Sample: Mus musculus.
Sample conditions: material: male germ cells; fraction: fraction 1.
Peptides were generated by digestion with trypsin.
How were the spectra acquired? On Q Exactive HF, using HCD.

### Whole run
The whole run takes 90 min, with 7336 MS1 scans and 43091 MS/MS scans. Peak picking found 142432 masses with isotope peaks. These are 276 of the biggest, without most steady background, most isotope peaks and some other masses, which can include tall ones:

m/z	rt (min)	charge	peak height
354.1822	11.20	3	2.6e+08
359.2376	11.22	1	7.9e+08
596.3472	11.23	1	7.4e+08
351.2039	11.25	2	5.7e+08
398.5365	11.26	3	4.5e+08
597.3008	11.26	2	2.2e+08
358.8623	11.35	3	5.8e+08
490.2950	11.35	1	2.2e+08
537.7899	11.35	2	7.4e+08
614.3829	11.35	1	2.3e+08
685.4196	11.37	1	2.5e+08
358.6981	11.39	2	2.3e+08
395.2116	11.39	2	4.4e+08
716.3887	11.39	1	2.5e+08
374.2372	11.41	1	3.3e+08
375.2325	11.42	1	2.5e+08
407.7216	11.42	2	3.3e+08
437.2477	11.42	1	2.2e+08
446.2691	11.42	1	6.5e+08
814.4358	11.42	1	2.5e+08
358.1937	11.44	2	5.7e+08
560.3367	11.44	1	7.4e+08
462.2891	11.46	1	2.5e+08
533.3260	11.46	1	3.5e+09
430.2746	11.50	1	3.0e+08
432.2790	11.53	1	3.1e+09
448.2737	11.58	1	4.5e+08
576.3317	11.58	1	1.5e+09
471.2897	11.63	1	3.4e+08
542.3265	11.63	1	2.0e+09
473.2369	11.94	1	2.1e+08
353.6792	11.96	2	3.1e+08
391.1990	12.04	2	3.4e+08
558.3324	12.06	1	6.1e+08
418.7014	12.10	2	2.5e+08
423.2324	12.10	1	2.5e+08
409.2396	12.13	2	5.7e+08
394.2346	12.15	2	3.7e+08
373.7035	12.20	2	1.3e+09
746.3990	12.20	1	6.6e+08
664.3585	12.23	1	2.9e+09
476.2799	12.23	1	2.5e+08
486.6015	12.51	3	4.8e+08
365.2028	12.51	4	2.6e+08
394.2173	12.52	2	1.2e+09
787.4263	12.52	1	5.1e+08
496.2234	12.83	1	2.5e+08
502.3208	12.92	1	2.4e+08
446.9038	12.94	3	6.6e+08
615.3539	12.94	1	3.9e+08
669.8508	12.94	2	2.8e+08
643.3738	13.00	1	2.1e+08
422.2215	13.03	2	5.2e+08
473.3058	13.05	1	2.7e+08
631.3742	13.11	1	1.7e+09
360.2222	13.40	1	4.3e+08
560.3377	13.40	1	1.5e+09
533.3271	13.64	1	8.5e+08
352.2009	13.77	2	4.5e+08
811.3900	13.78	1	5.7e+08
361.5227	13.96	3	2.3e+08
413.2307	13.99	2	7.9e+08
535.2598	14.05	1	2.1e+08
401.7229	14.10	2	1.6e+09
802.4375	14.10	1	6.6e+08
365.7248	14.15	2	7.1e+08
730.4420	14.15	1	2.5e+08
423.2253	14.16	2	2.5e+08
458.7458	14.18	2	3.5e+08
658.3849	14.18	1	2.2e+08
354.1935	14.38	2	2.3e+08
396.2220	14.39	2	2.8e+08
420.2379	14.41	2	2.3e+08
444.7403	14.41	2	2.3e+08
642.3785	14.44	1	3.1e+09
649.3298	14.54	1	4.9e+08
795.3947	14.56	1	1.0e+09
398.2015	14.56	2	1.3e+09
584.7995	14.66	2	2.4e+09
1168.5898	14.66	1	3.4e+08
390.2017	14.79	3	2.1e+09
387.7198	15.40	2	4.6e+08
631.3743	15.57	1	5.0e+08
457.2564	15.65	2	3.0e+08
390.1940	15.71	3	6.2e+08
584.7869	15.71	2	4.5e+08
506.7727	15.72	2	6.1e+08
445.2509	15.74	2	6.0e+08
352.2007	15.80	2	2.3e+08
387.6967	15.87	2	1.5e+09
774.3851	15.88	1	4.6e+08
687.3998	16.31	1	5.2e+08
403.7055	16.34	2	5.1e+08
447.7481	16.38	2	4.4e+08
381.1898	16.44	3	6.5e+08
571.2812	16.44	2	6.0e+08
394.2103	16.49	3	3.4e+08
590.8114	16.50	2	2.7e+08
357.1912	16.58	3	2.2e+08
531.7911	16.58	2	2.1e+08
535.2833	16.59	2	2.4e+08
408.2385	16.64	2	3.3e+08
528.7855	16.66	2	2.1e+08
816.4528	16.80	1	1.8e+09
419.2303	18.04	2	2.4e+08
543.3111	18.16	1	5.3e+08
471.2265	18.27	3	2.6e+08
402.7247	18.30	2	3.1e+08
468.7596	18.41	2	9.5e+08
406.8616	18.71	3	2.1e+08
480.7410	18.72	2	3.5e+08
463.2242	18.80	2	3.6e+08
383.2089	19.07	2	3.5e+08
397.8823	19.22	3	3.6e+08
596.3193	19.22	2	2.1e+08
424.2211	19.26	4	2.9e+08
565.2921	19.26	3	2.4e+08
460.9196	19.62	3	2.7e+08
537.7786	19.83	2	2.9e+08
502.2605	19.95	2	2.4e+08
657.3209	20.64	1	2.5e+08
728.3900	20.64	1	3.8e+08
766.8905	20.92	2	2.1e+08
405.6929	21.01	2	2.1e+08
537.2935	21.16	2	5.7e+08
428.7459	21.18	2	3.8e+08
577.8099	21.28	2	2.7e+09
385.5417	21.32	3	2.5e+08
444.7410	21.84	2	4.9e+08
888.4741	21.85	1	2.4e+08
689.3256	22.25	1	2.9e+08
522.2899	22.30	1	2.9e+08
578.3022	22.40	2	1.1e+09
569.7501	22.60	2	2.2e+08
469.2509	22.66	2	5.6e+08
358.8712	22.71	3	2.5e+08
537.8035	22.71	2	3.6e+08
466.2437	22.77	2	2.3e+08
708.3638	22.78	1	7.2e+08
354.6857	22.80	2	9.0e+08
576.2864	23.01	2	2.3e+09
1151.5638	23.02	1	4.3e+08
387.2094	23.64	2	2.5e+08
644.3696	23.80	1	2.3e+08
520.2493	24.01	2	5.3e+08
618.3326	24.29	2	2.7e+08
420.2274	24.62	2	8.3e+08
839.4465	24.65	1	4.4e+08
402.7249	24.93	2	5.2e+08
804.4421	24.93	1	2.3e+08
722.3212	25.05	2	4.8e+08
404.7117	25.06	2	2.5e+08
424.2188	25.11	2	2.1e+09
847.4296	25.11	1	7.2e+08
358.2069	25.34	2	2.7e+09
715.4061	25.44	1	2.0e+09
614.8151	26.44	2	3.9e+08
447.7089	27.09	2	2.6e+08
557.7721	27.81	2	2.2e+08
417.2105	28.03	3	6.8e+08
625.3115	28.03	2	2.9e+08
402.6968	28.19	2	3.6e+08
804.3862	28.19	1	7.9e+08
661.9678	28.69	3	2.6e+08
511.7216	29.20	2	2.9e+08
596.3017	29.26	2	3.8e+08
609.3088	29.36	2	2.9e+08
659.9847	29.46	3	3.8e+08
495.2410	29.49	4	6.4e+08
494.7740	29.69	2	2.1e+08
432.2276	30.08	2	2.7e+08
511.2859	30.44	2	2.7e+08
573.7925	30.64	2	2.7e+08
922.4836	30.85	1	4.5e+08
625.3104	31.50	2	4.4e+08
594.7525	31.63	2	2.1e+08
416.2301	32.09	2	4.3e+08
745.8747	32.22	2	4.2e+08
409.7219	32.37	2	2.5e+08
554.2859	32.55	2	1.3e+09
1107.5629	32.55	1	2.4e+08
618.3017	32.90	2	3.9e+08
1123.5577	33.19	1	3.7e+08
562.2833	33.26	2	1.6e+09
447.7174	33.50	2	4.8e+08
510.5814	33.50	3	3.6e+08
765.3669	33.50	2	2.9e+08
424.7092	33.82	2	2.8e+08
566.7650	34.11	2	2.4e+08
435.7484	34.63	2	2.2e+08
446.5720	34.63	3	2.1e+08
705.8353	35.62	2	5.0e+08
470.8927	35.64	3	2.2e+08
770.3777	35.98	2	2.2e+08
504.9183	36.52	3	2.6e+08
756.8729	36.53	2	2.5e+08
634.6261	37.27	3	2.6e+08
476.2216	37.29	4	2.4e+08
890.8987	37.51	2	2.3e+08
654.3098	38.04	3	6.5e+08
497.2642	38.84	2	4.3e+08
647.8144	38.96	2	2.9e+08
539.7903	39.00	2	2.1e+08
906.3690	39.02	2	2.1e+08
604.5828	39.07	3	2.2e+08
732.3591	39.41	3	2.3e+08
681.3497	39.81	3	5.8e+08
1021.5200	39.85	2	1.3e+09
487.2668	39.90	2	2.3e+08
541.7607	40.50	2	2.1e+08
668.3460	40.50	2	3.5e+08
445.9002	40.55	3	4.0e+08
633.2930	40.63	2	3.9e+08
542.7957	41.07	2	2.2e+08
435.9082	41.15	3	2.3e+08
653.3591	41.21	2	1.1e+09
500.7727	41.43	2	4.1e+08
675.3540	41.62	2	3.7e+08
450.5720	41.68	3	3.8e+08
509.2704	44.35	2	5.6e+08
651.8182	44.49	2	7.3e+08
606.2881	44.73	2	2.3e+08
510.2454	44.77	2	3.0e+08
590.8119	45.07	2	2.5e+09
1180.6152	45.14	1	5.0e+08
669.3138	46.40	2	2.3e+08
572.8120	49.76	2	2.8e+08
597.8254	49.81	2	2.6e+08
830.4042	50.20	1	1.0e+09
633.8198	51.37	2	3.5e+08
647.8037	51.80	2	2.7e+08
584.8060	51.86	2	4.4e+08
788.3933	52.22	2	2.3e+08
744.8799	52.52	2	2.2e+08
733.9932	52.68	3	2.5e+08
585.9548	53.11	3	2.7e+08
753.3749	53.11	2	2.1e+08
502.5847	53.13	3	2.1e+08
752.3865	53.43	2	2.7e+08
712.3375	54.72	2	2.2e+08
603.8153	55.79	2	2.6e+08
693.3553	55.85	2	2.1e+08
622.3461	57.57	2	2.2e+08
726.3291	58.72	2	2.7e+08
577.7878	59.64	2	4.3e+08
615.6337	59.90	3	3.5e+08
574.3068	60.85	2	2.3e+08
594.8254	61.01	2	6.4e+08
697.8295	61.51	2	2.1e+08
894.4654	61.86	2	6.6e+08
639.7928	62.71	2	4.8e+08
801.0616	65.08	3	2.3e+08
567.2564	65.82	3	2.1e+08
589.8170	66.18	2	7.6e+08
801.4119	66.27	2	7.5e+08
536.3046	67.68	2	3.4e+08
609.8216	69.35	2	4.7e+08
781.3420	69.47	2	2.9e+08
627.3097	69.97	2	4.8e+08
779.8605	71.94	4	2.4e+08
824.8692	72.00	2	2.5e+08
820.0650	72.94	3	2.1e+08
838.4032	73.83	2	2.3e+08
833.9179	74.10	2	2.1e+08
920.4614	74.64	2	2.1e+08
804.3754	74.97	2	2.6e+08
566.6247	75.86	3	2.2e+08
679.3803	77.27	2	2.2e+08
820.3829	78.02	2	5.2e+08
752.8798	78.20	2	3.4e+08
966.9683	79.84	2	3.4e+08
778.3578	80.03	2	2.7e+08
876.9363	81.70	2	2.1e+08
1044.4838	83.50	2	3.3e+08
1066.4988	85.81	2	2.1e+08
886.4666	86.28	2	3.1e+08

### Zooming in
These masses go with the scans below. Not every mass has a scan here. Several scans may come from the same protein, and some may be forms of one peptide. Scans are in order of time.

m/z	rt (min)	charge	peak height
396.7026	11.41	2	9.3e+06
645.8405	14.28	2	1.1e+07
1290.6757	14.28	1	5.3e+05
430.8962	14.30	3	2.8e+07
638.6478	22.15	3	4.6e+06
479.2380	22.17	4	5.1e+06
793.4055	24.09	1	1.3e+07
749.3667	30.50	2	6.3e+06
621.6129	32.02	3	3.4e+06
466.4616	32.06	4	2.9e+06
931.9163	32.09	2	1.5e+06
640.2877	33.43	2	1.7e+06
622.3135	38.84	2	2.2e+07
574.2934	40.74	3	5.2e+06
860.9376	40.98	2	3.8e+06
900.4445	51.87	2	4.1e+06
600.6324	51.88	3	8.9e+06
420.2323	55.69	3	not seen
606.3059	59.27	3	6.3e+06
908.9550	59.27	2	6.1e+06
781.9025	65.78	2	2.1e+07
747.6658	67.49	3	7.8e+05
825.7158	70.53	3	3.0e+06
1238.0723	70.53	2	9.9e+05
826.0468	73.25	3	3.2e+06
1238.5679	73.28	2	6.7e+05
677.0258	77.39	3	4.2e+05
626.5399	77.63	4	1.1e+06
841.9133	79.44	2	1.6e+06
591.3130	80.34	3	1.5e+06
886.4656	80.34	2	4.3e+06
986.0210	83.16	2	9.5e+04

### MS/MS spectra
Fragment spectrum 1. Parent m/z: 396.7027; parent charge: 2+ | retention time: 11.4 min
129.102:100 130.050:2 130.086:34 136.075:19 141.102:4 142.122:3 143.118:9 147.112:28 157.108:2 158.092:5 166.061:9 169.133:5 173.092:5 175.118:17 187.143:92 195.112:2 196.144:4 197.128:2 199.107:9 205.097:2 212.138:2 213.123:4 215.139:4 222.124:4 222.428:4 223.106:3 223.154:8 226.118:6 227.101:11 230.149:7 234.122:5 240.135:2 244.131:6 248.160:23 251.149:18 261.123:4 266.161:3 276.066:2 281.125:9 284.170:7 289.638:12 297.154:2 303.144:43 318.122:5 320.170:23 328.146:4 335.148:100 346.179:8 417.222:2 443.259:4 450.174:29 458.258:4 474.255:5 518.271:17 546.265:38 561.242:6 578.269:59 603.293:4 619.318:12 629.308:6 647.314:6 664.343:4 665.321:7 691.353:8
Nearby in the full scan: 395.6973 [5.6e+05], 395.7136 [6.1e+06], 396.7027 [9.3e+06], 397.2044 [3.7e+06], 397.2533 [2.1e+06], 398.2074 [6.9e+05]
Fragment annotation: none made
Likeliest peptide: unidentified

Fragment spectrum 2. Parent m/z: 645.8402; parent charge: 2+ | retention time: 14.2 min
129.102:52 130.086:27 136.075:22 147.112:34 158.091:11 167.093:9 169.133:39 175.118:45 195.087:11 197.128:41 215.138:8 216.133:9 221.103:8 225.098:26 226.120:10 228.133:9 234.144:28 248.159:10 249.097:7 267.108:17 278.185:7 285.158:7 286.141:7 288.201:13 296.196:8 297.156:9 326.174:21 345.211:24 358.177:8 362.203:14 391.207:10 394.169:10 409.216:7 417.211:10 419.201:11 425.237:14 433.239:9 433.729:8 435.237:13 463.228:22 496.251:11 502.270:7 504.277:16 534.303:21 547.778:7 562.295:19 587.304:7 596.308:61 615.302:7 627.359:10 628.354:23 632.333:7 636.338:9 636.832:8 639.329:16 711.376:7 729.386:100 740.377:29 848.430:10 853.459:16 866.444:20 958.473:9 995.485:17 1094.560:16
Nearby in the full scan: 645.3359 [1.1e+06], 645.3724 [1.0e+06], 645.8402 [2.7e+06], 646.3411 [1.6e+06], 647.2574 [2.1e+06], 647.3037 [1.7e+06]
Fragment annotation:
m/z 147.112: y1+
m/z 234.144: y2+
m/z 362.203: y4+
m/z 433.239: y5+
m/z 504.277: y6+
m/z 632.333: y7+
m/z 729.386: y8+
m/z 866.444: y9+
m/z 433.729: y9++
m/z 995.485: y10+
m/z 1094.560: y11+
m/z 547.778: y11++
m/z 596.308: y12++
m/z 197.128: b2+
m/z 296.196: b3+
m/z 425.237: b4+
m/z 562.295: b5+
m/z 129.102: y1-H2O+
m/z 130.086: y1-NH3+
m/z 216.133: y2-H2O+
m/z 615.302: y7-NH3+
m/z 711.376: y8-H2O+
m/z 848.430: y9-H2O+
m/z 587.304: y12-H2O++
m/z 278.185: b3-H2O+
m/z 169.133: a2+
m/z 534.303: a5+
m/z 636.832: precursor-H2O++
m/z 249.097: internal EH-H2O
m/z 267.108: internal EH
m/z 297.156: internal PQA
m/z 463.228: internal PVEH
m/z 496.251: internal PQAAGA
Likeliest peptide: VPVEHPQAAGASK
Confidence: 99%

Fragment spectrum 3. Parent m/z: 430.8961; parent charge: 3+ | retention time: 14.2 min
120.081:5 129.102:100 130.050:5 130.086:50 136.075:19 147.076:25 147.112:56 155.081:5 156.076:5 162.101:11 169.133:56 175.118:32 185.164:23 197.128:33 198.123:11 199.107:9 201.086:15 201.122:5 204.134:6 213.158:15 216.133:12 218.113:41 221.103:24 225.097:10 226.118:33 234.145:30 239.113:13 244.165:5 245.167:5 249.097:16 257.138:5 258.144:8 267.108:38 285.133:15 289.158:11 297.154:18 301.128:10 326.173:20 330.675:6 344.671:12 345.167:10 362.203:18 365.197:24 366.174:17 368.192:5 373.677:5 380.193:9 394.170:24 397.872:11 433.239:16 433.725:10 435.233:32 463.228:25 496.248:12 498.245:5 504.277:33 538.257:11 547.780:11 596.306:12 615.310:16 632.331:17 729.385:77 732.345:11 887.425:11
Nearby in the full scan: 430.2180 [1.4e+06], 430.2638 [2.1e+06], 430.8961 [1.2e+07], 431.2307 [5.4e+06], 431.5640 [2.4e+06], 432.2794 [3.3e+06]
Same neutral mass as scan 2, at another charge and at about the same time. Recurring here: scan 2's y4+, y5+, y6+, y7+, y8+, y9++, y11++ and y12++.
Fragment annotation:
m/z 147.112: y1+
m/z 234.145: y2+
m/z 362.203: y4+
m/z 433.239: y5+
m/z 504.277: y6+
m/z 632.331: y7+
m/z 729.385: y8+
m/z 365.197: y8++
m/z 433.725: y9++
m/z 498.245: y10++
m/z 547.780: y11++
m/z 596.306: y12++
m/z 397.872: y12+++
m/z 197.128: b2+
m/z 129.102: y1-H2O+
m/z 130.086: y1-NH3+
m/z 216.133: y2-H2O+
m/z 615.310: y7-NH3+
m/z 169.133: a2+
m/z 297.154: internal PQA
m/z 366.174: internal VEH
m/z 368.192: internal PQAA
m/z 463.228: internal PVEH
m/z 496.248: internal PQAAGA
Likeliest peptide: VPVEHPQAAGASK
Confidence: 99%

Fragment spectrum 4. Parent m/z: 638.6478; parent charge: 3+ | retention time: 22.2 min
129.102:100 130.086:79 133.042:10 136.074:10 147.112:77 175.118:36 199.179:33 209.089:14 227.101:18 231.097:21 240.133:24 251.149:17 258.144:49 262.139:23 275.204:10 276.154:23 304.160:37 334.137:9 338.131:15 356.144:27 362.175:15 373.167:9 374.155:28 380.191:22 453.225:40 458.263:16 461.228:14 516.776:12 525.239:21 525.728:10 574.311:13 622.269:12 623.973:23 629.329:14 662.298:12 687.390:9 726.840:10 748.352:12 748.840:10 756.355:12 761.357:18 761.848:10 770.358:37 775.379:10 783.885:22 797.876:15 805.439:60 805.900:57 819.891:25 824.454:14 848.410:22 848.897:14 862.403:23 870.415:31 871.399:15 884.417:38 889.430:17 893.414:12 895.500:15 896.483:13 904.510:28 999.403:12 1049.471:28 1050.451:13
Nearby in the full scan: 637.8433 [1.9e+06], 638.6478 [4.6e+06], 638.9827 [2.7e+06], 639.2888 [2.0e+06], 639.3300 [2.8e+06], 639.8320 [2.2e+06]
Fragment annotation:
m/z 147.112: y1+
m/z 276.154: y2+
m/z 458.263: y8++
m/z 999.403: b8+
m/z 726.840: b12++
m/z 770.358: b13++
m/z 819.891: b14++
m/z 884.417: b15++
m/z 129.102: y1-H2O+
m/z 130.086: y1-NH3+
m/z 258.144: y2-H2O+
m/z 761.357: b13-H2O++
m/z 761.848: b13-NH3++
m/z 133.042: imm. C(cam)
Likeliest peptide: TPRPEC[+57.0215]EESRPLSVEK
Confidence: 90%
Apparently also in the isolation window: ELHAHLLAQDK/2 at m/z 637.84, with y2+ 262.139, b3+ 380.191, y4+ 461.228, y5+ 574.311, y7+ 824.454

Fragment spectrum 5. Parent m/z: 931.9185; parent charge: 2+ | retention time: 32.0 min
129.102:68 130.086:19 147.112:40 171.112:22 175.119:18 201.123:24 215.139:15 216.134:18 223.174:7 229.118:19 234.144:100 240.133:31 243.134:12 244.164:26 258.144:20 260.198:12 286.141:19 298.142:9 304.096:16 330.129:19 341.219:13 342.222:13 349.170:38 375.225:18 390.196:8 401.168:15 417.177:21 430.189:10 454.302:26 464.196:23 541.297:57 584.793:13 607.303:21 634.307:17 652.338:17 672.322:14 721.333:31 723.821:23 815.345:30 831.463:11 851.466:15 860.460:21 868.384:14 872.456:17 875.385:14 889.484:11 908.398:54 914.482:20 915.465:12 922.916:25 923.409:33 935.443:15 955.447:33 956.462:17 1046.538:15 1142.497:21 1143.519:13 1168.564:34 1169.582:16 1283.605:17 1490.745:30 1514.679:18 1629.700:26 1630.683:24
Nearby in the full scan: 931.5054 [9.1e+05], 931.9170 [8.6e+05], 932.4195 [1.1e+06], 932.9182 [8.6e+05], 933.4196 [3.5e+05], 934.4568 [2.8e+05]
Fragment annotation:
m/z 147.112: y1+
m/z 234.144: y2+
m/z 349.170: y3+
m/z 464.196: y4+
m/z 634.307: y6+
m/z 721.333: y7+
m/z 955.447: y9+
m/z 1168.564: y11+
m/z 584.793: y11++
m/z 1283.605: y12+
m/z 723.821: y13++
m/z 875.385: y16++
m/z 171.112: b2+
m/z 417.177: b4+
m/z 908.398: b8+
m/z 1142.497: b10+
m/z 1514.679: b14+
m/z 1629.700: b15+
m/z 815.345: b15++
m/z 129.102: y1-H2O+
m/z 130.086: y1-NH3+
m/z 216.134: y2-H2O+
m/z 922.916: precursor-H2O++
m/z 923.409: precursor-NH3++
m/z 201.123: internal LD-CO
m/z 229.118: internal LD
m/z 240.133: internal SGL-H2O
m/z 258.144: internal SGL
m/z 304.096: internal GMD
m/z 401.168: internal GLDD
Likeliest peptide: LGMDYDGRPHSGLDDSK
Confidence: 99%

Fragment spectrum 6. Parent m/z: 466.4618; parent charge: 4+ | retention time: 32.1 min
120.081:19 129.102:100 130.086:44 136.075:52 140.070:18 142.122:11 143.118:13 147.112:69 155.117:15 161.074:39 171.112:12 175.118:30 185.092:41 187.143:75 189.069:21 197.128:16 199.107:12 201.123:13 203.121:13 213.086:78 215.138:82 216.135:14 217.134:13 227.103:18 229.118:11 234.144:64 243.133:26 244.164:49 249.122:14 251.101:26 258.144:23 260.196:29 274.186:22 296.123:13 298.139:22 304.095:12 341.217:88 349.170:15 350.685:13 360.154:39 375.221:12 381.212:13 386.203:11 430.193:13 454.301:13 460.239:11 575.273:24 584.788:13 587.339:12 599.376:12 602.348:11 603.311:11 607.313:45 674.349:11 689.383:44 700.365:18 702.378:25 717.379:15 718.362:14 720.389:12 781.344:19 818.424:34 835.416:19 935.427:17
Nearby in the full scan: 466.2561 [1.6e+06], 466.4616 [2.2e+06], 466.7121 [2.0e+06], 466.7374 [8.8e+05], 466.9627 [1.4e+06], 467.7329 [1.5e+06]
The same neutral mass as scan 5, at another charge and at about the same time. Recurring here: scan 5's b2+, y1+, y2+, y3+ and y11++.
Fragment annotation:
m/z 147.112: y1+
m/z 234.144: y2+
m/z 349.170: y3+
m/z 584.788: y11++
m/z 781.344: y14++
m/z 171.112: b2+
m/z 129.102: y1-H2O+
m/z 130.086: y1-NH3+
m/z 216.135: y2-H2O+
m/z 143.118: a2+
m/z 136.075: imm. Y
Likeliest peptide: LGMDYDGRPHSGLDDSK
Confidence: 90%
Apparently also in the isolation window: LESNIDLK/2 at m/z 466.26, with b2+ 243.133, y2+ 260.196, y3+ 375.221, y5+ 602.348, y6+ 689.383, y7+ 818.424

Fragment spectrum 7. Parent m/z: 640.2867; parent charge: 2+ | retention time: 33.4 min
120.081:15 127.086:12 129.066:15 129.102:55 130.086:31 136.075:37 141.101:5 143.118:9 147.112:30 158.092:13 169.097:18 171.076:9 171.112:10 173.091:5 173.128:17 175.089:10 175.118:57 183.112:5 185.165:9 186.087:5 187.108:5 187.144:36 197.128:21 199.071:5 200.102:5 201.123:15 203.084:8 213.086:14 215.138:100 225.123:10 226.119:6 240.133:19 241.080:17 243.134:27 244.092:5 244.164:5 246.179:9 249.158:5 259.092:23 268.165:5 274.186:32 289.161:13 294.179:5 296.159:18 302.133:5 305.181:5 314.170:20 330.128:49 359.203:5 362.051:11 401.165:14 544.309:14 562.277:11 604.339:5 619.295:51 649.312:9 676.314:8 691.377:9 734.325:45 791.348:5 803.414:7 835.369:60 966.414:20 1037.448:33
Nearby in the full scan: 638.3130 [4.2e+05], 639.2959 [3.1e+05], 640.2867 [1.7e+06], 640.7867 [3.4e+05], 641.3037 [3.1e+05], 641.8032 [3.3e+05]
Fragment annotation:
m/z 175.118: y1+
m/z 289.161: y2+
m/z 562.277: y4+
m/z 619.295: y5+
m/z 734.325: y6+
m/z 835.369: y7+
m/z 966.414: y8+
m/z 1037.448: y9+
m/z 243.134: b2+
m/z 314.170: b3+
m/z 158.092: y1-NH3+
m/z 225.123: b2-H2O+
m/z 296.159: b3-H2O+
m/z 215.138: a2+
m/z 175.089: internal AM-CO
m/z 203.084: internal AM
Likeliest peptide: EIAMTN[+0.9840]GC[+57.0215]INR
Confidence: 99%

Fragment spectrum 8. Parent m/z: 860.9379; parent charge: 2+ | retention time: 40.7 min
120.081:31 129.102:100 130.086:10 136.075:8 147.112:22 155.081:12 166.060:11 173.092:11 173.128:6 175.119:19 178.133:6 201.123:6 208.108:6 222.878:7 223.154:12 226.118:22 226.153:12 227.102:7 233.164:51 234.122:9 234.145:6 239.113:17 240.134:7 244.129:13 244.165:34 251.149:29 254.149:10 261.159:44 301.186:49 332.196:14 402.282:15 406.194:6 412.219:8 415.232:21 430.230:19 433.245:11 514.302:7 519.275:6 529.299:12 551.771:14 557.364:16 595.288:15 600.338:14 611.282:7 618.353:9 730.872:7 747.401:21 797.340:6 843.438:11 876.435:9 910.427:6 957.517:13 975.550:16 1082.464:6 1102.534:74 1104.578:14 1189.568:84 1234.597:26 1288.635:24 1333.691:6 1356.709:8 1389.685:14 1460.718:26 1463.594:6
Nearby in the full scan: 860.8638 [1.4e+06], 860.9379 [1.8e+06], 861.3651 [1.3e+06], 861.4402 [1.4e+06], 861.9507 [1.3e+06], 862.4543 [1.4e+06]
Fragment annotation:
m/z 175.119: y1+
m/z 402.282: y3+
m/z 618.353: y5+
m/z 747.401: y6+
m/z 876.435: y7+
m/z 1102.534: y9+
m/z 551.771: y9++
m/z 1189.568: y10+
m/z 595.288: y10++
m/z 1288.635: y11+
m/z 1389.685: y12+
m/z 1460.718: y13+
m/z 261.159: b2+
m/z 332.196: b3+
m/z 433.245: b4+
m/z 415.232: b4-H2O+
m/z 514.302: b5-H2O+
m/z 233.164: a2+
m/z 155.081: internal AT-H2O
m/z 173.092: internal AT
m/z 173.128: internal TV-CO
m/z 201.123: internal TV
m/z 227.102: internal PE
m/z 244.129: internal DK
m/z 120.081: imm. F
Likeliest peptide: FIATVSPEEETDKVR
Confidence: 99%

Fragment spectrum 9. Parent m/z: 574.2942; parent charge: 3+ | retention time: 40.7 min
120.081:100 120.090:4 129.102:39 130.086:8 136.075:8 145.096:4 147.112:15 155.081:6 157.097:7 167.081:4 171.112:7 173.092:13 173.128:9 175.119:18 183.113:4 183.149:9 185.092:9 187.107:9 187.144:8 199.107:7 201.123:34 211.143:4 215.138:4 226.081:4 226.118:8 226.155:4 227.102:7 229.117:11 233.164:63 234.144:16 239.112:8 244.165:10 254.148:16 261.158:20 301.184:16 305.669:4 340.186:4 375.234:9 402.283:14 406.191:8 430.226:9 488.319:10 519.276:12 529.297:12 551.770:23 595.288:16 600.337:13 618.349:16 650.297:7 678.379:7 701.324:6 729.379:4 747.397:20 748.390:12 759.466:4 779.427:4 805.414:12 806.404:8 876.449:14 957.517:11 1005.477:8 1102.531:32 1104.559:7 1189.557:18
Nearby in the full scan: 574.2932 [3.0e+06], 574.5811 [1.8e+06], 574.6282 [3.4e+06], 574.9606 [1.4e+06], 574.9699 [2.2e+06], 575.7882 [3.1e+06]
Same neutral mass as scan 8, in a different charge state and at about the same time. Shared peaks include that scan's y3+, y5+, y6+, y7+, y9+, y9++, y10+ and y10++.
Fragment annotation:
m/z 175.119: y1+
m/z 402.283: y3+
m/z 618.349: y5+
m/z 747.397: y6+
m/z 876.449: y7+
m/z 1005.477: y8+
m/z 1102.531: y9+
m/z 551.770: y9++
m/z 1189.557: y10+
m/z 595.288: y10++
m/z 261.158: b2+
m/z 600.337: y5-H2O+
m/z 729.379: y6-H2O+
m/z 233.164: a2+
m/z 145.096: internal AT-CO
m/z 155.081: internal AT-H2O
m/z 157.097: internal SP-CO
m/z 167.081: internal SP-H2O
m/z 173.092: internal AT
m/z 173.128: internal TV-CO
m/z 183.113: internal TV-H2O
m/z 185.092: internal SP
m/z 187.107: internal VS
m/z 199.107: internal PE-CO
m/z 201.123: internal TV
m/z 227.102: internal PE
m/z 120.081: imm. F
Likeliest peptide: FIATVSPEEETDKVR
Confidence: 99%

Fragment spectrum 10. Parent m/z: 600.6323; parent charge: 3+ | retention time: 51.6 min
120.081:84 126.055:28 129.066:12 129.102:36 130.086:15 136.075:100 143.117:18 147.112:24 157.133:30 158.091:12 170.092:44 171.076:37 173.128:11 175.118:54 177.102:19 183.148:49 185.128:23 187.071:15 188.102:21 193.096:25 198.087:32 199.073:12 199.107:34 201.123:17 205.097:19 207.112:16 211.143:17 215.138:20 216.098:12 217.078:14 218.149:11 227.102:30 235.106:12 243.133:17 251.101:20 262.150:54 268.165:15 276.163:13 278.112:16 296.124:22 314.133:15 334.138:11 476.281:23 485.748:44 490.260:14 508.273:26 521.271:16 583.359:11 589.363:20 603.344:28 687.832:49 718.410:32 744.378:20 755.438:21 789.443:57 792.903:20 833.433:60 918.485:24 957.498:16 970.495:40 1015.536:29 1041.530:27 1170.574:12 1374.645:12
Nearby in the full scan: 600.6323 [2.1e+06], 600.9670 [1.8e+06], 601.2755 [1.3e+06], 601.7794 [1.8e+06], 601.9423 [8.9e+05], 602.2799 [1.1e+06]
Fragment annotation:
m/z 175.118: y1+
m/z 276.163: y2+
m/z 476.281: y4+
m/z 589.363: y5+
m/z 718.410: y6+
m/z 833.433: y7+
m/z 970.495: y8+
m/z 485.748: y8++
m/z 1041.530: y9+
m/z 521.271: y9++
m/z 1170.574: y10+
m/z 1374.645: y12+
m/z 687.832: y12++
m/z 744.378: y13++
m/z 792.903: y14++
m/z 216.098: b2+
m/z 158.091: y1-NH3+
m/z 198.087: b2-H2O+
m/z 199.073: b2-NH3+
m/z 296.124: b3-NH3+
m/z 188.102: a2+
m/z 268.165: internal PLG
m/z 334.138: internal GFE
m/z 120.081: imm. F
Likeliest peptide: QSPLGFEAHDEITVTR
Confidence: 99%

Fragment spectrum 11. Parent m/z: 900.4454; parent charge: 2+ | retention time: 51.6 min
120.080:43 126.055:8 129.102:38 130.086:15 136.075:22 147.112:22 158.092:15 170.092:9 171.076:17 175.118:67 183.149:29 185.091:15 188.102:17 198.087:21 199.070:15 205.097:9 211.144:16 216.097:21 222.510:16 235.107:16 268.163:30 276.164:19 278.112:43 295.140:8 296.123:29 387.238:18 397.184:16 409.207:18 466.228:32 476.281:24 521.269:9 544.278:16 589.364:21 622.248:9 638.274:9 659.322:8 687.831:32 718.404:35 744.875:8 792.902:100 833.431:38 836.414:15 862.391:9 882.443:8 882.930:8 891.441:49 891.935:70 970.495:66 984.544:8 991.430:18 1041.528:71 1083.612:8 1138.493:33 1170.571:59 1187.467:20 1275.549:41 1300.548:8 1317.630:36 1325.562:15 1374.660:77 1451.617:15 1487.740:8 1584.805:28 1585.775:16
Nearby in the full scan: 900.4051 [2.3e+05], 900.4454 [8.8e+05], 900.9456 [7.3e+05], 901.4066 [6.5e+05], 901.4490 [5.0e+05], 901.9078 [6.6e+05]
Same neutral mass as scan 10, at another charge and at about the same time. Recurring here: that scan's y7+, y8+, y9+, y9++, y10+, y12+, y12++ and y14++.
Fragment annotation:
m/z 175.118: y1+
m/z 276.164: y2+
m/z 476.281: y4+
m/z 589.364: y5+
m/z 718.404: y6+
m/z 833.431: y7+
m/z 970.495: y8+
m/z 1041.528: y9+
m/z 521.269: y9++
m/z 1170.571: y10+
m/z 1317.630: y11+
m/z 659.322: y11++
m/z 1374.660: y12+
m/z 687.831: y12++
m/z 1487.740: y13+
m/z 1584.805: y14+
m/z 792.902: y14++
m/z 836.414: y15++
m/z 216.097: b2+
m/z 158.092: y1-NH3+
m/z 198.087: b2-H2O+
m/z 199.070: b2-NH3+
m/z 295.140: b3-H2O+
m/z 296.123: b3-NH3+
m/z 409.207: b4-NH3+
m/z 466.228: b5-NH3+
m/z 188.102: a2+
m/z 891.441: precursor-H2O++
m/z 891.935: precursor-NH3++
m/z 183.149: internal PL-CO
m/z 185.091: internal SP
m/z 205.097: internal GF
m/z 211.144: internal PL
m/z 268.163: internal PLG
m/z 544.278: internal PLGFE
m/z 120.080: imm. F
Likeliest peptide: QSPLGFEAHDEITVTR
Confidence: 99%

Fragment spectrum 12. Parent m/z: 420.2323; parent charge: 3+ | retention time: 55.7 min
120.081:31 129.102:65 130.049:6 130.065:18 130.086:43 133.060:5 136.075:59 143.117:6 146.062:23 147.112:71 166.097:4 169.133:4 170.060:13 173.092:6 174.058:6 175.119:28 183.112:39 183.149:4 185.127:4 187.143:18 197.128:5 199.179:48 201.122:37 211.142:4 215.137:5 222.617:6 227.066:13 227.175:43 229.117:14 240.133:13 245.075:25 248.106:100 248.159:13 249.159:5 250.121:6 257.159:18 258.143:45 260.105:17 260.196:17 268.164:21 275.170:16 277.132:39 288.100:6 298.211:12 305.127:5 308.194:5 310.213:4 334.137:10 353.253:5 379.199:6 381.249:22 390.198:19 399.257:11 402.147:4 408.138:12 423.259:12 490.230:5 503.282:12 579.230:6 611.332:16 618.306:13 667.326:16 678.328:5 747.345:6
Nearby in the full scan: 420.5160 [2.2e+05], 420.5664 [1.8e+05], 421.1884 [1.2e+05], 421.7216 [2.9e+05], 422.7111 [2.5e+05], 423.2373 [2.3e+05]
Fragment annotation:
m/z 147.112: y1+
m/z 275.170: y2+
m/z 390.198: y3+
m/z 503.282: y4+
m/z 618.306: y5+
m/z 747.345: y6+
m/z 227.175: b2+
m/z 298.211: b3+
m/z 399.257: b4+
m/z 129.102: y1-H2O+
m/z 130.086: y1-NH3+
m/z 257.159: y2-H2O+
m/z 258.143: y2-NH3+
m/z 381.249: b4-H2O+
m/z 199.179: a2+
Likeliest peptide: ILATIEDLDQK
Confidence: 99%

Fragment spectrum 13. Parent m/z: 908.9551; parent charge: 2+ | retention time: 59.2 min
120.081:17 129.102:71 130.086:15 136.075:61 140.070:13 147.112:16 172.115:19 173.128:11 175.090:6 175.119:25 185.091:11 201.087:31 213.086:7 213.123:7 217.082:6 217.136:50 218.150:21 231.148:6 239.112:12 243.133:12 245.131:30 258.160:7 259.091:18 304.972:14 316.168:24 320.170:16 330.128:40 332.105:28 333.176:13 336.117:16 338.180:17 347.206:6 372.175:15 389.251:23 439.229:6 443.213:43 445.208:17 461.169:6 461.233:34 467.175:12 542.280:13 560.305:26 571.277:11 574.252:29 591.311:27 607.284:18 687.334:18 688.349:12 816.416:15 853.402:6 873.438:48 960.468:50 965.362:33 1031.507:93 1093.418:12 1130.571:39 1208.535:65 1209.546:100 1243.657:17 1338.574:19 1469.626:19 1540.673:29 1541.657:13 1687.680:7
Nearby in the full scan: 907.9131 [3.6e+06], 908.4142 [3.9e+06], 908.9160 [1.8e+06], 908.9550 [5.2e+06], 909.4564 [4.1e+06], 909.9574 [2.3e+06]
Fragment annotation:
m/z 147.112: y1+
m/z 218.150: y2+
m/z 333.176: y3+
m/z 461.233: y4+
m/z 560.305: y5+
m/z 816.416: y8+
m/z 873.438: y9+
m/z 960.468: y10+
m/z 1031.507: y11+
m/z 1130.571: y12+
m/z 1243.657: y13+
m/z 245.131: b2+
m/z 316.168: b3+
m/z 445.208: b4+
m/z 574.252: b5+
m/z 687.334: b6+
m/z 129.102: y1-H2O+
m/z 130.086: y1-NH3+
m/z 217.136: a2+
m/z 330.128: internal AEE
m/z 372.175: internal EEL
m/z 443.213: internal IAEE
Likeliest peptide: MIAEELVASGGAQVQDAK
Confidence: 99%
Apparently also in the isolation window: KFAMEPEEFDSDTLR/2 at m/z 907.91, with y1+ 175.119, b3+ 347.206, y3+ 389.251, b5+ 607.284, y7+ 853.402, y10+ 1208.535

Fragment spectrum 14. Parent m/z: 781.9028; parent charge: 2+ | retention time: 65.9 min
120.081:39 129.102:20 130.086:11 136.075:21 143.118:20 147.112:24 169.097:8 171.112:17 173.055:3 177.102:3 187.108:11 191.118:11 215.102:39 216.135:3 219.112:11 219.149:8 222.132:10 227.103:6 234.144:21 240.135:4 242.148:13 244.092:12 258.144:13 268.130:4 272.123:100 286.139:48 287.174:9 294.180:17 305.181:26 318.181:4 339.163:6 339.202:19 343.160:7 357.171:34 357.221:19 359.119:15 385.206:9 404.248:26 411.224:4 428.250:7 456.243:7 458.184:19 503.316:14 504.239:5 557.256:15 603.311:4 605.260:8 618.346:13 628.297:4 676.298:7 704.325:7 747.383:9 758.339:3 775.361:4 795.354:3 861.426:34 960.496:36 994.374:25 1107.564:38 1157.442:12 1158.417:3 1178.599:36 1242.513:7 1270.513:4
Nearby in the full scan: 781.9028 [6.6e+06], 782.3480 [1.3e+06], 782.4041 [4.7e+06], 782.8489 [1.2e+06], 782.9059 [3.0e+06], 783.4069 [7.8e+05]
Fragment annotation:
m/z 147.112: y1+
m/z 234.144: y2+
m/z 305.181: y3+
m/z 404.248: y4+
m/z 503.316: y5+
m/z 618.346: y6+
m/z 747.383: y7+
m/z 861.426: y8+
m/z 960.496: y9+
m/z 1107.564: y10+
m/z 1178.599: y11+
m/z 215.102: b2+
m/z 272.123: b3+
m/z 385.206: b4+
m/z 456.243: b5+
m/z 603.311: b6+
m/z 129.102: y1-H2O+
m/z 130.086: y1-NH3+
m/z 216.135: y2-H2O+
m/z 187.108: a2+
m/z 428.250: a5+
m/z 143.118: internal GL-CO
m/z 171.112: internal GL
m/z 173.055: internal DG
m/z 191.118: internal AF-CO
m/z 219.112: internal AF
m/z 240.135: internal VAS-H2O
m/z 242.148: internal GLA
m/z 244.092: internal NE
m/z 258.144: internal VAS
m/z 286.139: internal DGL
m/z 318.181: internal AFV
m/z 343.160: internal VNE
m/z 359.119: internal NED
m/z 458.184: internal VNED
m/z 120.081: imm. F
Likeliest peptide: VDGLAFVNEDVVASK
Confidence: 99%

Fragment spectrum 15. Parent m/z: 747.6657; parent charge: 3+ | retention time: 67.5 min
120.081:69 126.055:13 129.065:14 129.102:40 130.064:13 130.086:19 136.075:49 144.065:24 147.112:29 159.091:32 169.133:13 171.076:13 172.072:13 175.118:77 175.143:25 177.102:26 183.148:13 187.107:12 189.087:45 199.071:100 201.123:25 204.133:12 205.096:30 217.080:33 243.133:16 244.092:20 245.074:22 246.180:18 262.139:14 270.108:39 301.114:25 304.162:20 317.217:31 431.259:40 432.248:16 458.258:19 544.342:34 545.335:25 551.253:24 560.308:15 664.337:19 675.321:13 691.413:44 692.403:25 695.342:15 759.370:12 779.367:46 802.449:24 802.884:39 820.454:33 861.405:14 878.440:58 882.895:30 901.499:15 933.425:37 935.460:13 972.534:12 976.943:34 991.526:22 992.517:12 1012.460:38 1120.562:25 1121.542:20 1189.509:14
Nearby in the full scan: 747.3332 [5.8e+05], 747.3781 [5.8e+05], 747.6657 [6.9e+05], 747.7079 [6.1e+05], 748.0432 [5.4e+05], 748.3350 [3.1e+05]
Fragment annotation:
m/z 175.118: y1+
m/z 695.342: y11++
m/z 759.370: y12++
m/z 802.884: y13++
m/z 882.895: y14++
m/z 933.425: y15++
m/z 976.943: y16++
m/z 1012.460: y17++
m/z 217.080: b2+
m/z 199.071: b2-H2O+
m/z 270.108: b3-H2O+
m/z 189.087: a2+
Likeliest peptide: DTASTC[+57.0215]SQVENLDRELMDR isolated at M+1
Confidence: 90%

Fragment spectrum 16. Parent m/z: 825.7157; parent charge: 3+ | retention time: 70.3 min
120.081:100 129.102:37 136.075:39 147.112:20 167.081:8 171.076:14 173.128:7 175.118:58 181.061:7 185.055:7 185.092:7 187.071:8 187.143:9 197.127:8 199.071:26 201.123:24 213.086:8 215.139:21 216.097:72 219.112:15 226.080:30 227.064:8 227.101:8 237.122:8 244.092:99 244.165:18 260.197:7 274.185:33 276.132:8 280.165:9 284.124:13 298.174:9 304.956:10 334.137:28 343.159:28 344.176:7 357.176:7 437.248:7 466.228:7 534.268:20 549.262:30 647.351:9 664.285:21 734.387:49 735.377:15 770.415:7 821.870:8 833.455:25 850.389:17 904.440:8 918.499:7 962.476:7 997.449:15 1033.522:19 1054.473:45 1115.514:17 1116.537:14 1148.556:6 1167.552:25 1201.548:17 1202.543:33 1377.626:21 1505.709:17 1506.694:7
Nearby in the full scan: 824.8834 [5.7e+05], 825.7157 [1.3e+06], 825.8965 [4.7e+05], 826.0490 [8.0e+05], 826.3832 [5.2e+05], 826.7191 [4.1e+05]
Fragment annotation:
m/z 175.118: y1+
m/z 274.185: y2+
m/z 534.268: y4+
m/z 647.351: y5+
m/z 734.387: y6+
m/z 833.455: y7+
m/z 1033.522: y9+
m/z 1148.556: y10+
m/z 1377.626: y12+
m/z 1505.709: y13+
m/z 821.870: y14++
m/z 1116.537: y19++
m/z 244.092: b2+
m/z 343.159: b3+
m/z 226.080: b2-H2O+
m/z 227.064: b2-NH3+
m/z 216.097: a2+
m/z 173.128: internal VT-CO
m/z 187.071: internal DA
m/z 187.143: internal TL-CO
m/z 197.127: internal TL-H2O
m/z 201.123: internal VT
m/z 215.139: internal TL
m/z 120.081: imm. F
Likeliest peptide: NEVTLEFHQNDDAEVSLMEVR
Confidence: 99%

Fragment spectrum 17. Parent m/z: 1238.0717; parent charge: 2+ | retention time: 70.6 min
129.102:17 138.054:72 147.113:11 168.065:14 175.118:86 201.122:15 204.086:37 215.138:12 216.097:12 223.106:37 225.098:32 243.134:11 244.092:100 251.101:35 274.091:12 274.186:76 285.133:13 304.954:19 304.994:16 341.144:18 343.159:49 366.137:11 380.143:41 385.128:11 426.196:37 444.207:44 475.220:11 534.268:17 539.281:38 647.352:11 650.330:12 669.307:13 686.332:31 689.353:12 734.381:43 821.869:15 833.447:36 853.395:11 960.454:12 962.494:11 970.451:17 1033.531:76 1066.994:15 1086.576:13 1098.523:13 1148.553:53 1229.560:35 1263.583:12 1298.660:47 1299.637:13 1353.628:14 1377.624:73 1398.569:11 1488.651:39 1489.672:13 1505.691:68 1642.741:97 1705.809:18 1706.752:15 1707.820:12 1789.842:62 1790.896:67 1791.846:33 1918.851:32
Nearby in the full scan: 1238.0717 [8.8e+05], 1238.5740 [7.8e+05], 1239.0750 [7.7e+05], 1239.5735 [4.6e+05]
Same neutral mass as scan 16, in a different charge state and at about the same time. Shared peaks include that scan's y4+, y5+, y6+, y7+, y9+, y10+, y12+ and y13+.
Fragment annotation:
m/z 175.118: y1+
m/z 274.186: y2+
m/z 534.268: y4+
m/z 647.352: y5+
m/z 734.381: y6+
m/z 833.447: y7+
m/z 962.494: y8+
m/z 1033.531: y9+
m/z 1148.553: y10+
m/z 1263.583: y11+
m/z 1377.624: y12+
m/z 1505.691: y13+
m/z 1642.741: y14+
m/z 1918.851: y16+
m/z 1066.994: y18++
m/z 244.092: b2+
m/z 343.159: b3+
m/z 444.207: b4+
m/z 686.332: b6+
m/z 970.451: b8+
m/z 1098.523: b9+
m/z 1488.651: y13-NH3+
m/z 426.196: b4-H2O+
m/z 539.281: b5-H2O+
m/z 669.307: b6-NH3+
m/z 216.097: a2+
m/z 1229.560: precursor-NH3++
m/z 201.122: internal VT
m/z 215.138: internal TL
m/z 243.134: internal LE
m/z 285.133: internal FH
Likeliest peptide: NEVTLEFHQNDDAEVSLMEVR
Confidence: 99%

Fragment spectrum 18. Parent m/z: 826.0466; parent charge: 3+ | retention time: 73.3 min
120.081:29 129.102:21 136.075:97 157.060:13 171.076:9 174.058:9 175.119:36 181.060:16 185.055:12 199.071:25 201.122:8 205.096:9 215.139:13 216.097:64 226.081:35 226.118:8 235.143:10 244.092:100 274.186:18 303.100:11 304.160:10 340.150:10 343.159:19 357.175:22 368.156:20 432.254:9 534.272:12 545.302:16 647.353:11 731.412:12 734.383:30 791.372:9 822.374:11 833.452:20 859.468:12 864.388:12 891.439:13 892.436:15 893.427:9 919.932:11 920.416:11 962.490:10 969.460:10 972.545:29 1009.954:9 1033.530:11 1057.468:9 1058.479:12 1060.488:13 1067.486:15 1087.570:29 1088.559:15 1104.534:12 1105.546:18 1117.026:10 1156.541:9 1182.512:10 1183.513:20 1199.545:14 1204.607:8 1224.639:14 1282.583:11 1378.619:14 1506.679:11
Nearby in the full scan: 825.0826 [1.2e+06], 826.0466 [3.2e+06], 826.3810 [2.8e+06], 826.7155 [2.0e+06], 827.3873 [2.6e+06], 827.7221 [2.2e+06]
Relative to scan 17, this peptide measures about 0.99 Da heavier. Shared peaks include that scan's y1+, y2+, y4+, y5+, y6+, y7+, y8+ and y9+. Shifted by that mass, divided by the ion's charge: scan 17's y12+ to 1378.619, y13+ to 1506.679, y18++ to 1067.486.
Fragment annotation:
m/z 175.119: y1+
m/z 274.186: y2+
m/z 534.272: y4+
m/z 647.353: y5+
m/z 734.383: y6+
m/z 833.452: y7+
m/z 962.490: y8+
m/z 1033.530: y9+
m/z 1378.619: y12+
m/z 1506.679: y13+
m/z 822.374: y14++
m/z 1067.486: y18++
m/z 1117.026: y19++
m/z 244.092: b2+
m/z 343.159: b3+
m/z 1058.479: y18-H2O++
m/z 226.081: b2-H2O+
m/z 216.097: a2+
m/z 201.122: internal VT
m/z 215.139: internal TL
m/z 120.081: imm. F
Likeliest peptide: NEVTLEFHQN[+0.9840]DDAEVSLMEVR
Confidence: 95%

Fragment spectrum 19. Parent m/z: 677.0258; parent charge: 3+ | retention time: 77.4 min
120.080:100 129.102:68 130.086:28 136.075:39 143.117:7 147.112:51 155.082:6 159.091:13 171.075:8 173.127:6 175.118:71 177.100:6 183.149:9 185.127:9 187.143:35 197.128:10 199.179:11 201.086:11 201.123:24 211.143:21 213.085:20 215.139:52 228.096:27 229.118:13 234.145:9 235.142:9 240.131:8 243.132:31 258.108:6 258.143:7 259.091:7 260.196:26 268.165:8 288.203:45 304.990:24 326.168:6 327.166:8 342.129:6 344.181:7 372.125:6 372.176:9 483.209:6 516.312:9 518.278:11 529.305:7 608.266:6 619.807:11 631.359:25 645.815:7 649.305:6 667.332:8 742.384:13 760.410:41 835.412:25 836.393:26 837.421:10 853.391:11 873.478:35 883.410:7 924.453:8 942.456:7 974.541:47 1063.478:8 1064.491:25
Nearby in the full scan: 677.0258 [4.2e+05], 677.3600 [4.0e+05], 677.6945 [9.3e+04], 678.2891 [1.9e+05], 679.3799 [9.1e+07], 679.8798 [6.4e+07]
Fragment annotation:
m/z 147.112: y1+
m/z 260.196: y2+
m/z 518.278: y4+
m/z 631.359: y5+
m/z 760.410: y6+
m/z 873.478: y7+
m/z 974.541: y8+
m/z 258.143: b2+
m/z 742.384: b6+
m/z 942.456: b8+
m/z 129.102: y1-H2O+
m/z 130.086: y1-NH3+
m/z 240.131: b2-H2O+
m/z 853.391: b7-H2O+
m/z 924.453: b8-H2O+
m/z 326.168: internal TLE-H2O
m/z 344.181: internal TLE
m/z 372.176: internal ELE
Likeliest peptide: EKQQEVEAITLELEELK
Confidence: 99%

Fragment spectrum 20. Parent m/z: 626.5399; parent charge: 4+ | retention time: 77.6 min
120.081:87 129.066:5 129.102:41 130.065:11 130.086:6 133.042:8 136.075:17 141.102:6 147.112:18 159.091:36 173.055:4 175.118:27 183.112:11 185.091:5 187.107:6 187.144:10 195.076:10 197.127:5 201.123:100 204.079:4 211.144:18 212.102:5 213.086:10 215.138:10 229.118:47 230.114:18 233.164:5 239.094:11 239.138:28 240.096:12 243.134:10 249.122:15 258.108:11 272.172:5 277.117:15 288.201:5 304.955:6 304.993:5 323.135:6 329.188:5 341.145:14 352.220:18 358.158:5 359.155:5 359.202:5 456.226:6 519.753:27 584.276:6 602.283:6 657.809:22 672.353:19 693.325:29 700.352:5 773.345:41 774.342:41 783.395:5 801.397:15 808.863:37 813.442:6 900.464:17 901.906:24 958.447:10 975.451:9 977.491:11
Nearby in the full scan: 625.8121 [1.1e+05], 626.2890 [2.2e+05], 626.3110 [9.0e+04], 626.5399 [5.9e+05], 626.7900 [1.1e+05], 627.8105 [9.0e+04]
Fragment annotation:
m/z 175.118: y1+
m/z 456.226: y4+
m/z 519.753: y9++
m/z 584.276: y10++
m/z 657.809: y11++
m/z 693.325: y12++
m/z 773.345: y13++
m/z 808.863: y14++
m/z 901.906: y15++
m/z 958.447: y16++
m/z 229.118: b2+
m/z 358.158: b3+
m/z 700.352: b6+
m/z 201.123: a2+
m/z 672.353: a6+
m/z 212.102: internal TQ-H2O
m/z 215.138: internal LE-CO
m/z 230.114: internal TQ
m/z 243.134: internal LE
m/z 249.122: internal FE-CO
m/z 277.117: internal FE
m/z 341.145: internal ETQ-H2O
m/z 359.155: internal ETQ
m/z 120.081: imm. F
m/z 133.042: imm. C(cam)
m/z 159.091: imm. W
Likeliest peptide: DLETQLWAC[+57.0215]AFEPAREEGHSR isolated at M+1
Confidence: 99%

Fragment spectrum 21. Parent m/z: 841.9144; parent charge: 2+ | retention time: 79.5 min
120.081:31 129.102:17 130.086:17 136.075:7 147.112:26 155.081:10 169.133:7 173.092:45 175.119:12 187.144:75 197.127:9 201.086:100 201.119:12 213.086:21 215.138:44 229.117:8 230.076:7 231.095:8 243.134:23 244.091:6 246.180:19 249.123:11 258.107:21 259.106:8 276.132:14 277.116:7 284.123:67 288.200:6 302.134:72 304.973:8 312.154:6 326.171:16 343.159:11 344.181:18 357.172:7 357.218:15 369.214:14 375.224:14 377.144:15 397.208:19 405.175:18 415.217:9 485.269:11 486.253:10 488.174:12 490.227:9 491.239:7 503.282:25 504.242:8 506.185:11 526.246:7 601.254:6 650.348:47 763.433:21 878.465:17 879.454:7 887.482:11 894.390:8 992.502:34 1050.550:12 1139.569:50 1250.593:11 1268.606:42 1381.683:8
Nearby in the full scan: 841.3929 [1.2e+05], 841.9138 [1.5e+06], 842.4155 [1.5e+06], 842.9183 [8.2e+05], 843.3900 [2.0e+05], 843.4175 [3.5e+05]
Fragment annotation:
m/z 147.112: y1+
m/z 246.180: y2+
m/z 375.224: y3+
m/z 503.282: y4+
m/z 650.348: y5+
m/z 763.433: y6+
m/z 878.465: y7+
m/z 992.502: y8+
m/z 1139.569: y9+
m/z 1268.606: y10+
m/z 201.086: b2+
m/z 302.134: b3+
m/z 415.217: b4+
m/z 129.102: y1-H2O+
m/z 130.086: y1-NH3+
m/z 485.269: y4-H2O+
m/z 486.253: y4-NH3+
m/z 1250.593: y10-H2O+
m/z 284.123: b3-H2O+
m/z 397.208: b4-H2O+
m/z 526.246: b5-H2O+
m/z 173.092: a2+
m/z 187.144: internal TL-CO
m/z 197.127: internal TL-H2O
m/z 213.086: internal ET-H2O
m/z 215.138: internal TL
m/z 229.117: internal DI
m/z 230.076: internal ND
m/z 231.095: internal ET
m/z 243.134: internal LE
m/z 249.123: internal EF-CO
m/z 258.107: internal QE
m/z 259.106: internal EF-H2O
m/z 276.132: internal FQ
m/z 277.116: internal EF
m/z 326.171: internal ETL-H2O
m/z 343.159: internal NDI
m/z 344.181: internal ETL
m/z 377.144: internal FND
m/z 405.175: internal FQE
m/z 490.227: internal FNDI
m/z 504.242: internal LEFN
m/z 506.185: internal EFND
m/z 120.081: imm. F
Likeliest peptide: AETLEFNDIFQEVK
Confidence: 99%

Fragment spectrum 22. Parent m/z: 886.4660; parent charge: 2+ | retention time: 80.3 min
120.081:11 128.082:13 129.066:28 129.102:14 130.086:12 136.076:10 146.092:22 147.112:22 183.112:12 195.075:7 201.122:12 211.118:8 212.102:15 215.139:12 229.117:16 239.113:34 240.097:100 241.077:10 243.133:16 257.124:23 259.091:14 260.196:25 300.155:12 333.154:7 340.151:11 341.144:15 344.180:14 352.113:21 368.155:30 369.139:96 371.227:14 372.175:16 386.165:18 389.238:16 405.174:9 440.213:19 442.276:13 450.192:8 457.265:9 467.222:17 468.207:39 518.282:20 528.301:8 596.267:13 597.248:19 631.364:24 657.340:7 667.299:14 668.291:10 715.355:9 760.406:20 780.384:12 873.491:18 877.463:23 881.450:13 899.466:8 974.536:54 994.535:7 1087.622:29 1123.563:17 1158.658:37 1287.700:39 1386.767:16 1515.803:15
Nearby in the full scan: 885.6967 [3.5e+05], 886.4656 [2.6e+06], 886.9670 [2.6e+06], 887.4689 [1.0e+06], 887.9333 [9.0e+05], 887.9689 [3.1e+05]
Relative to scan 19, this peptide measures about 257.14 Da lighter. Recurring here: scan 19's y1+, y2+, y4+, y5+, y6+, y7+ and y8+.
Fragment annotation:
m/z 147.112: y1+
m/z 260.196: y2+
m/z 389.238: y3+
m/z 518.282: y4+
m/z 631.364: y5+
m/z 760.406: y6+
m/z 873.491: y7+
m/z 974.536: y8+
m/z 1087.622: y9+
m/z 1158.658: y10+
m/z 1287.700: y11+
m/z 1386.767: y12+
m/z 1515.803: y13+
m/z 257.124: b2+
m/z 386.165: b3+
m/z 129.102: y1-H2O+
m/z 130.086: y1-NH3+
m/z 371.227: y3-H2O+
m/z 239.113: b2-H2O+
m/z 240.097: b2-NH3+
m/z 368.155: b3-H2O+
m/z 369.139: b3-NH3+
m/z 467.222: b4-H2O+
m/z 468.207: b4-NH3+
m/z 596.267: b5-H2O+
m/z 597.248: b5-NH3+
m/z 667.299: b6-H2O+
m/z 668.291: b6-NH3+
m/z 780.384: b7-H2O+
m/z 1123.563: b10-H2O+
m/z 877.463: precursor-H2O++
m/z 201.122: internal EV-CO
m/z 215.139: internal IT
m/z 229.117: internal EV
m/z 243.133: internal LE
m/z 259.091: internal EE
m/z 300.155: internal VEA
m/z 344.180: internal TLE
m/z 372.175: internal ELE
m/z 457.265: internal ITLE
Likeliest peptide: QQEVEAITLELEELK
Confidence: 99%

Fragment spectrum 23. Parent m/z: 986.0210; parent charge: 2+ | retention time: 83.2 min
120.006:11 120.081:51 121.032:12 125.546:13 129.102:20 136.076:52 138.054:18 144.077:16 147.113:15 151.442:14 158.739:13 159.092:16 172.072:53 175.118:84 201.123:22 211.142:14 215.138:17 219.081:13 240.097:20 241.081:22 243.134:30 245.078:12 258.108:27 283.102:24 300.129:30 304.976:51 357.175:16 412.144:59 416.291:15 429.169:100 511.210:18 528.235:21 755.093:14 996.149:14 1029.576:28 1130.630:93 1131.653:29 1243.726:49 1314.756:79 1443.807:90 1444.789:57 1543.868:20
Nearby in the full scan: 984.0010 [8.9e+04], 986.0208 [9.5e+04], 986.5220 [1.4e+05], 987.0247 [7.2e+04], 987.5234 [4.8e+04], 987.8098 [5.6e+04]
Fragment annotation:
m/z 175.118: y1+
m/z 416.291: y3+
m/z 1029.576: y8+
m/z 1130.630: y9+
m/z 1243.726: y10+
m/z 1314.756: y11+
m/z 1443.807: y12+
m/z 172.072: b1+
m/z 300.129: b2+
m/z 429.169: b3+
m/z 528.235: b4+
m/z 283.102: b2-NH3+
m/z 412.144: b3-NH3+
m/z 511.210: b4-NH3+
m/z 144.077: a1+
m/z 215.138: internal IT
m/z 240.097: internal QE-H2O
m/z 243.134: internal LE
m/z 258.108: internal QE
m/z 357.175: internal QEV
Likeliest peptide: [+43.0058]-QQEVEAITLELEELKR
Confidence: 75%
Not ruled out: anything else 25%

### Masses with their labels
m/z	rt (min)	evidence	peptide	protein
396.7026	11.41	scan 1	unlabelled	-
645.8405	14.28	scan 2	VPVEHPQAAGASK	LRWD1
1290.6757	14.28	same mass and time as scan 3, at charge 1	VPVEHPQAAGASK	LRWD1
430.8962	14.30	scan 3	VPVEHPQAAGASK	LRWD1
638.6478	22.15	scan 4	TPRPEC[+57.0215]EESRPLSVEK	Eri1
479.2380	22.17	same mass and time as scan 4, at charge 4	TPRPEC[+57.0215]EESRPLSVEK	Eri1
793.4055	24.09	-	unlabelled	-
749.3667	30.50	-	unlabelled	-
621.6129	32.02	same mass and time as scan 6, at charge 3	LGMDYDGRPHSGLDDSK	Eri1
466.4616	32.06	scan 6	LGMDYDGRPHSGLDDSK	Eri1
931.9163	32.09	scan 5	LGMDYDGRPHSGLDDSK	Eri1
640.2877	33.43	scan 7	EIAMTN[+0.9840]GC[+57.0215]INR	Eri1
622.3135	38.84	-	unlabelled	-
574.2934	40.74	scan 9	FIATVSPEEETDKVR	LRWD1
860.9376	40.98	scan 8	FIATVSPEEETDKVR	LRWD1
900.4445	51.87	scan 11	QSPLGFEAHDEITVTR	Smc2
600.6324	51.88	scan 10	QSPLGFEAHDEITVTR	Smc2
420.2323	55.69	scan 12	ILATIEDLDQK	Smc2
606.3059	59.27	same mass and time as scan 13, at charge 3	MIAEELVASGGAQVQDAK	LRWD1
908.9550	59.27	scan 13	MIAEELVASGGAQVQDAK	LRWD1
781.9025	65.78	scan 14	VDGLAFVNEDVVASK	LRWD1
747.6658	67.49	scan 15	DTASTC[+57.0215]SQVENLDRELMDR isolated at M+1	LRWD1
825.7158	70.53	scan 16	NEVTLEFHQNDDAEVSLMEVR	Ssrp1
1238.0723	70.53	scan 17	NEVTLEFHQNDDAEVSLMEVR	Ssrp1
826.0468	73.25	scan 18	NEVTLEFHQN[+0.9840]DDAEVSLMEVR	Ssrp1
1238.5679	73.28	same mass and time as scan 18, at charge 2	NEVTLEFHQN[+0.9840]DDAEVSLMEVR	Ssrp1
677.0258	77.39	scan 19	EKQQEVEAITLELEELK	Smc2
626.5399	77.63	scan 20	DLETQLWAC[+57.0215]AFEPAREEGHSR isolated at M+1	LRWD1
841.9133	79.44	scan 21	AETLEFNDIFQEVK	Ssrp1
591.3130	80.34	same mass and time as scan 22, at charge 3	QQEVEAITLELEELK	Smc2
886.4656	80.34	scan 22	QQEVEAITLELEELK	Smc2
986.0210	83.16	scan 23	[+43.0058]-QQEVEAITLELEELKR (uncertain)	Smc2, if the peptide is right

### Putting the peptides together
- Scans 2, 3, 8, 9, 13, 14, 15 and 20: 6 peptides of Leucine-rich repeat and WD repeat-containing protein 1 (LRWD1, Q8BUI3). These scans cover residues 126-144, 152-166, 194-224, 289-309 and 502-516 of its 648 residues.
- Scans 4, 5, 6 and 7: 3 peptides of 3'-5' exoribonuclease 1 (Eri1, Q7TMF2). These scans cover residues 18-33, 64-74 and 280-296 of its 345 residues.
- Scans 10, 11, 12, 19 and 22: 4 peptides of Structural maintenance of chromosomes protein 2 (Smc2, Q8CG48). These scans cover residues 90-105, 814-830 and 1015-1025 of its 1191 residues. Scan 23 may belong here too.
- Scans 16, 17, 18 and 21: 2 peptides of FACT complex subunit SSRP1 (Ssrp1, Q08943). These scans cover residues 2-15 and 144-164 of its 708 residues.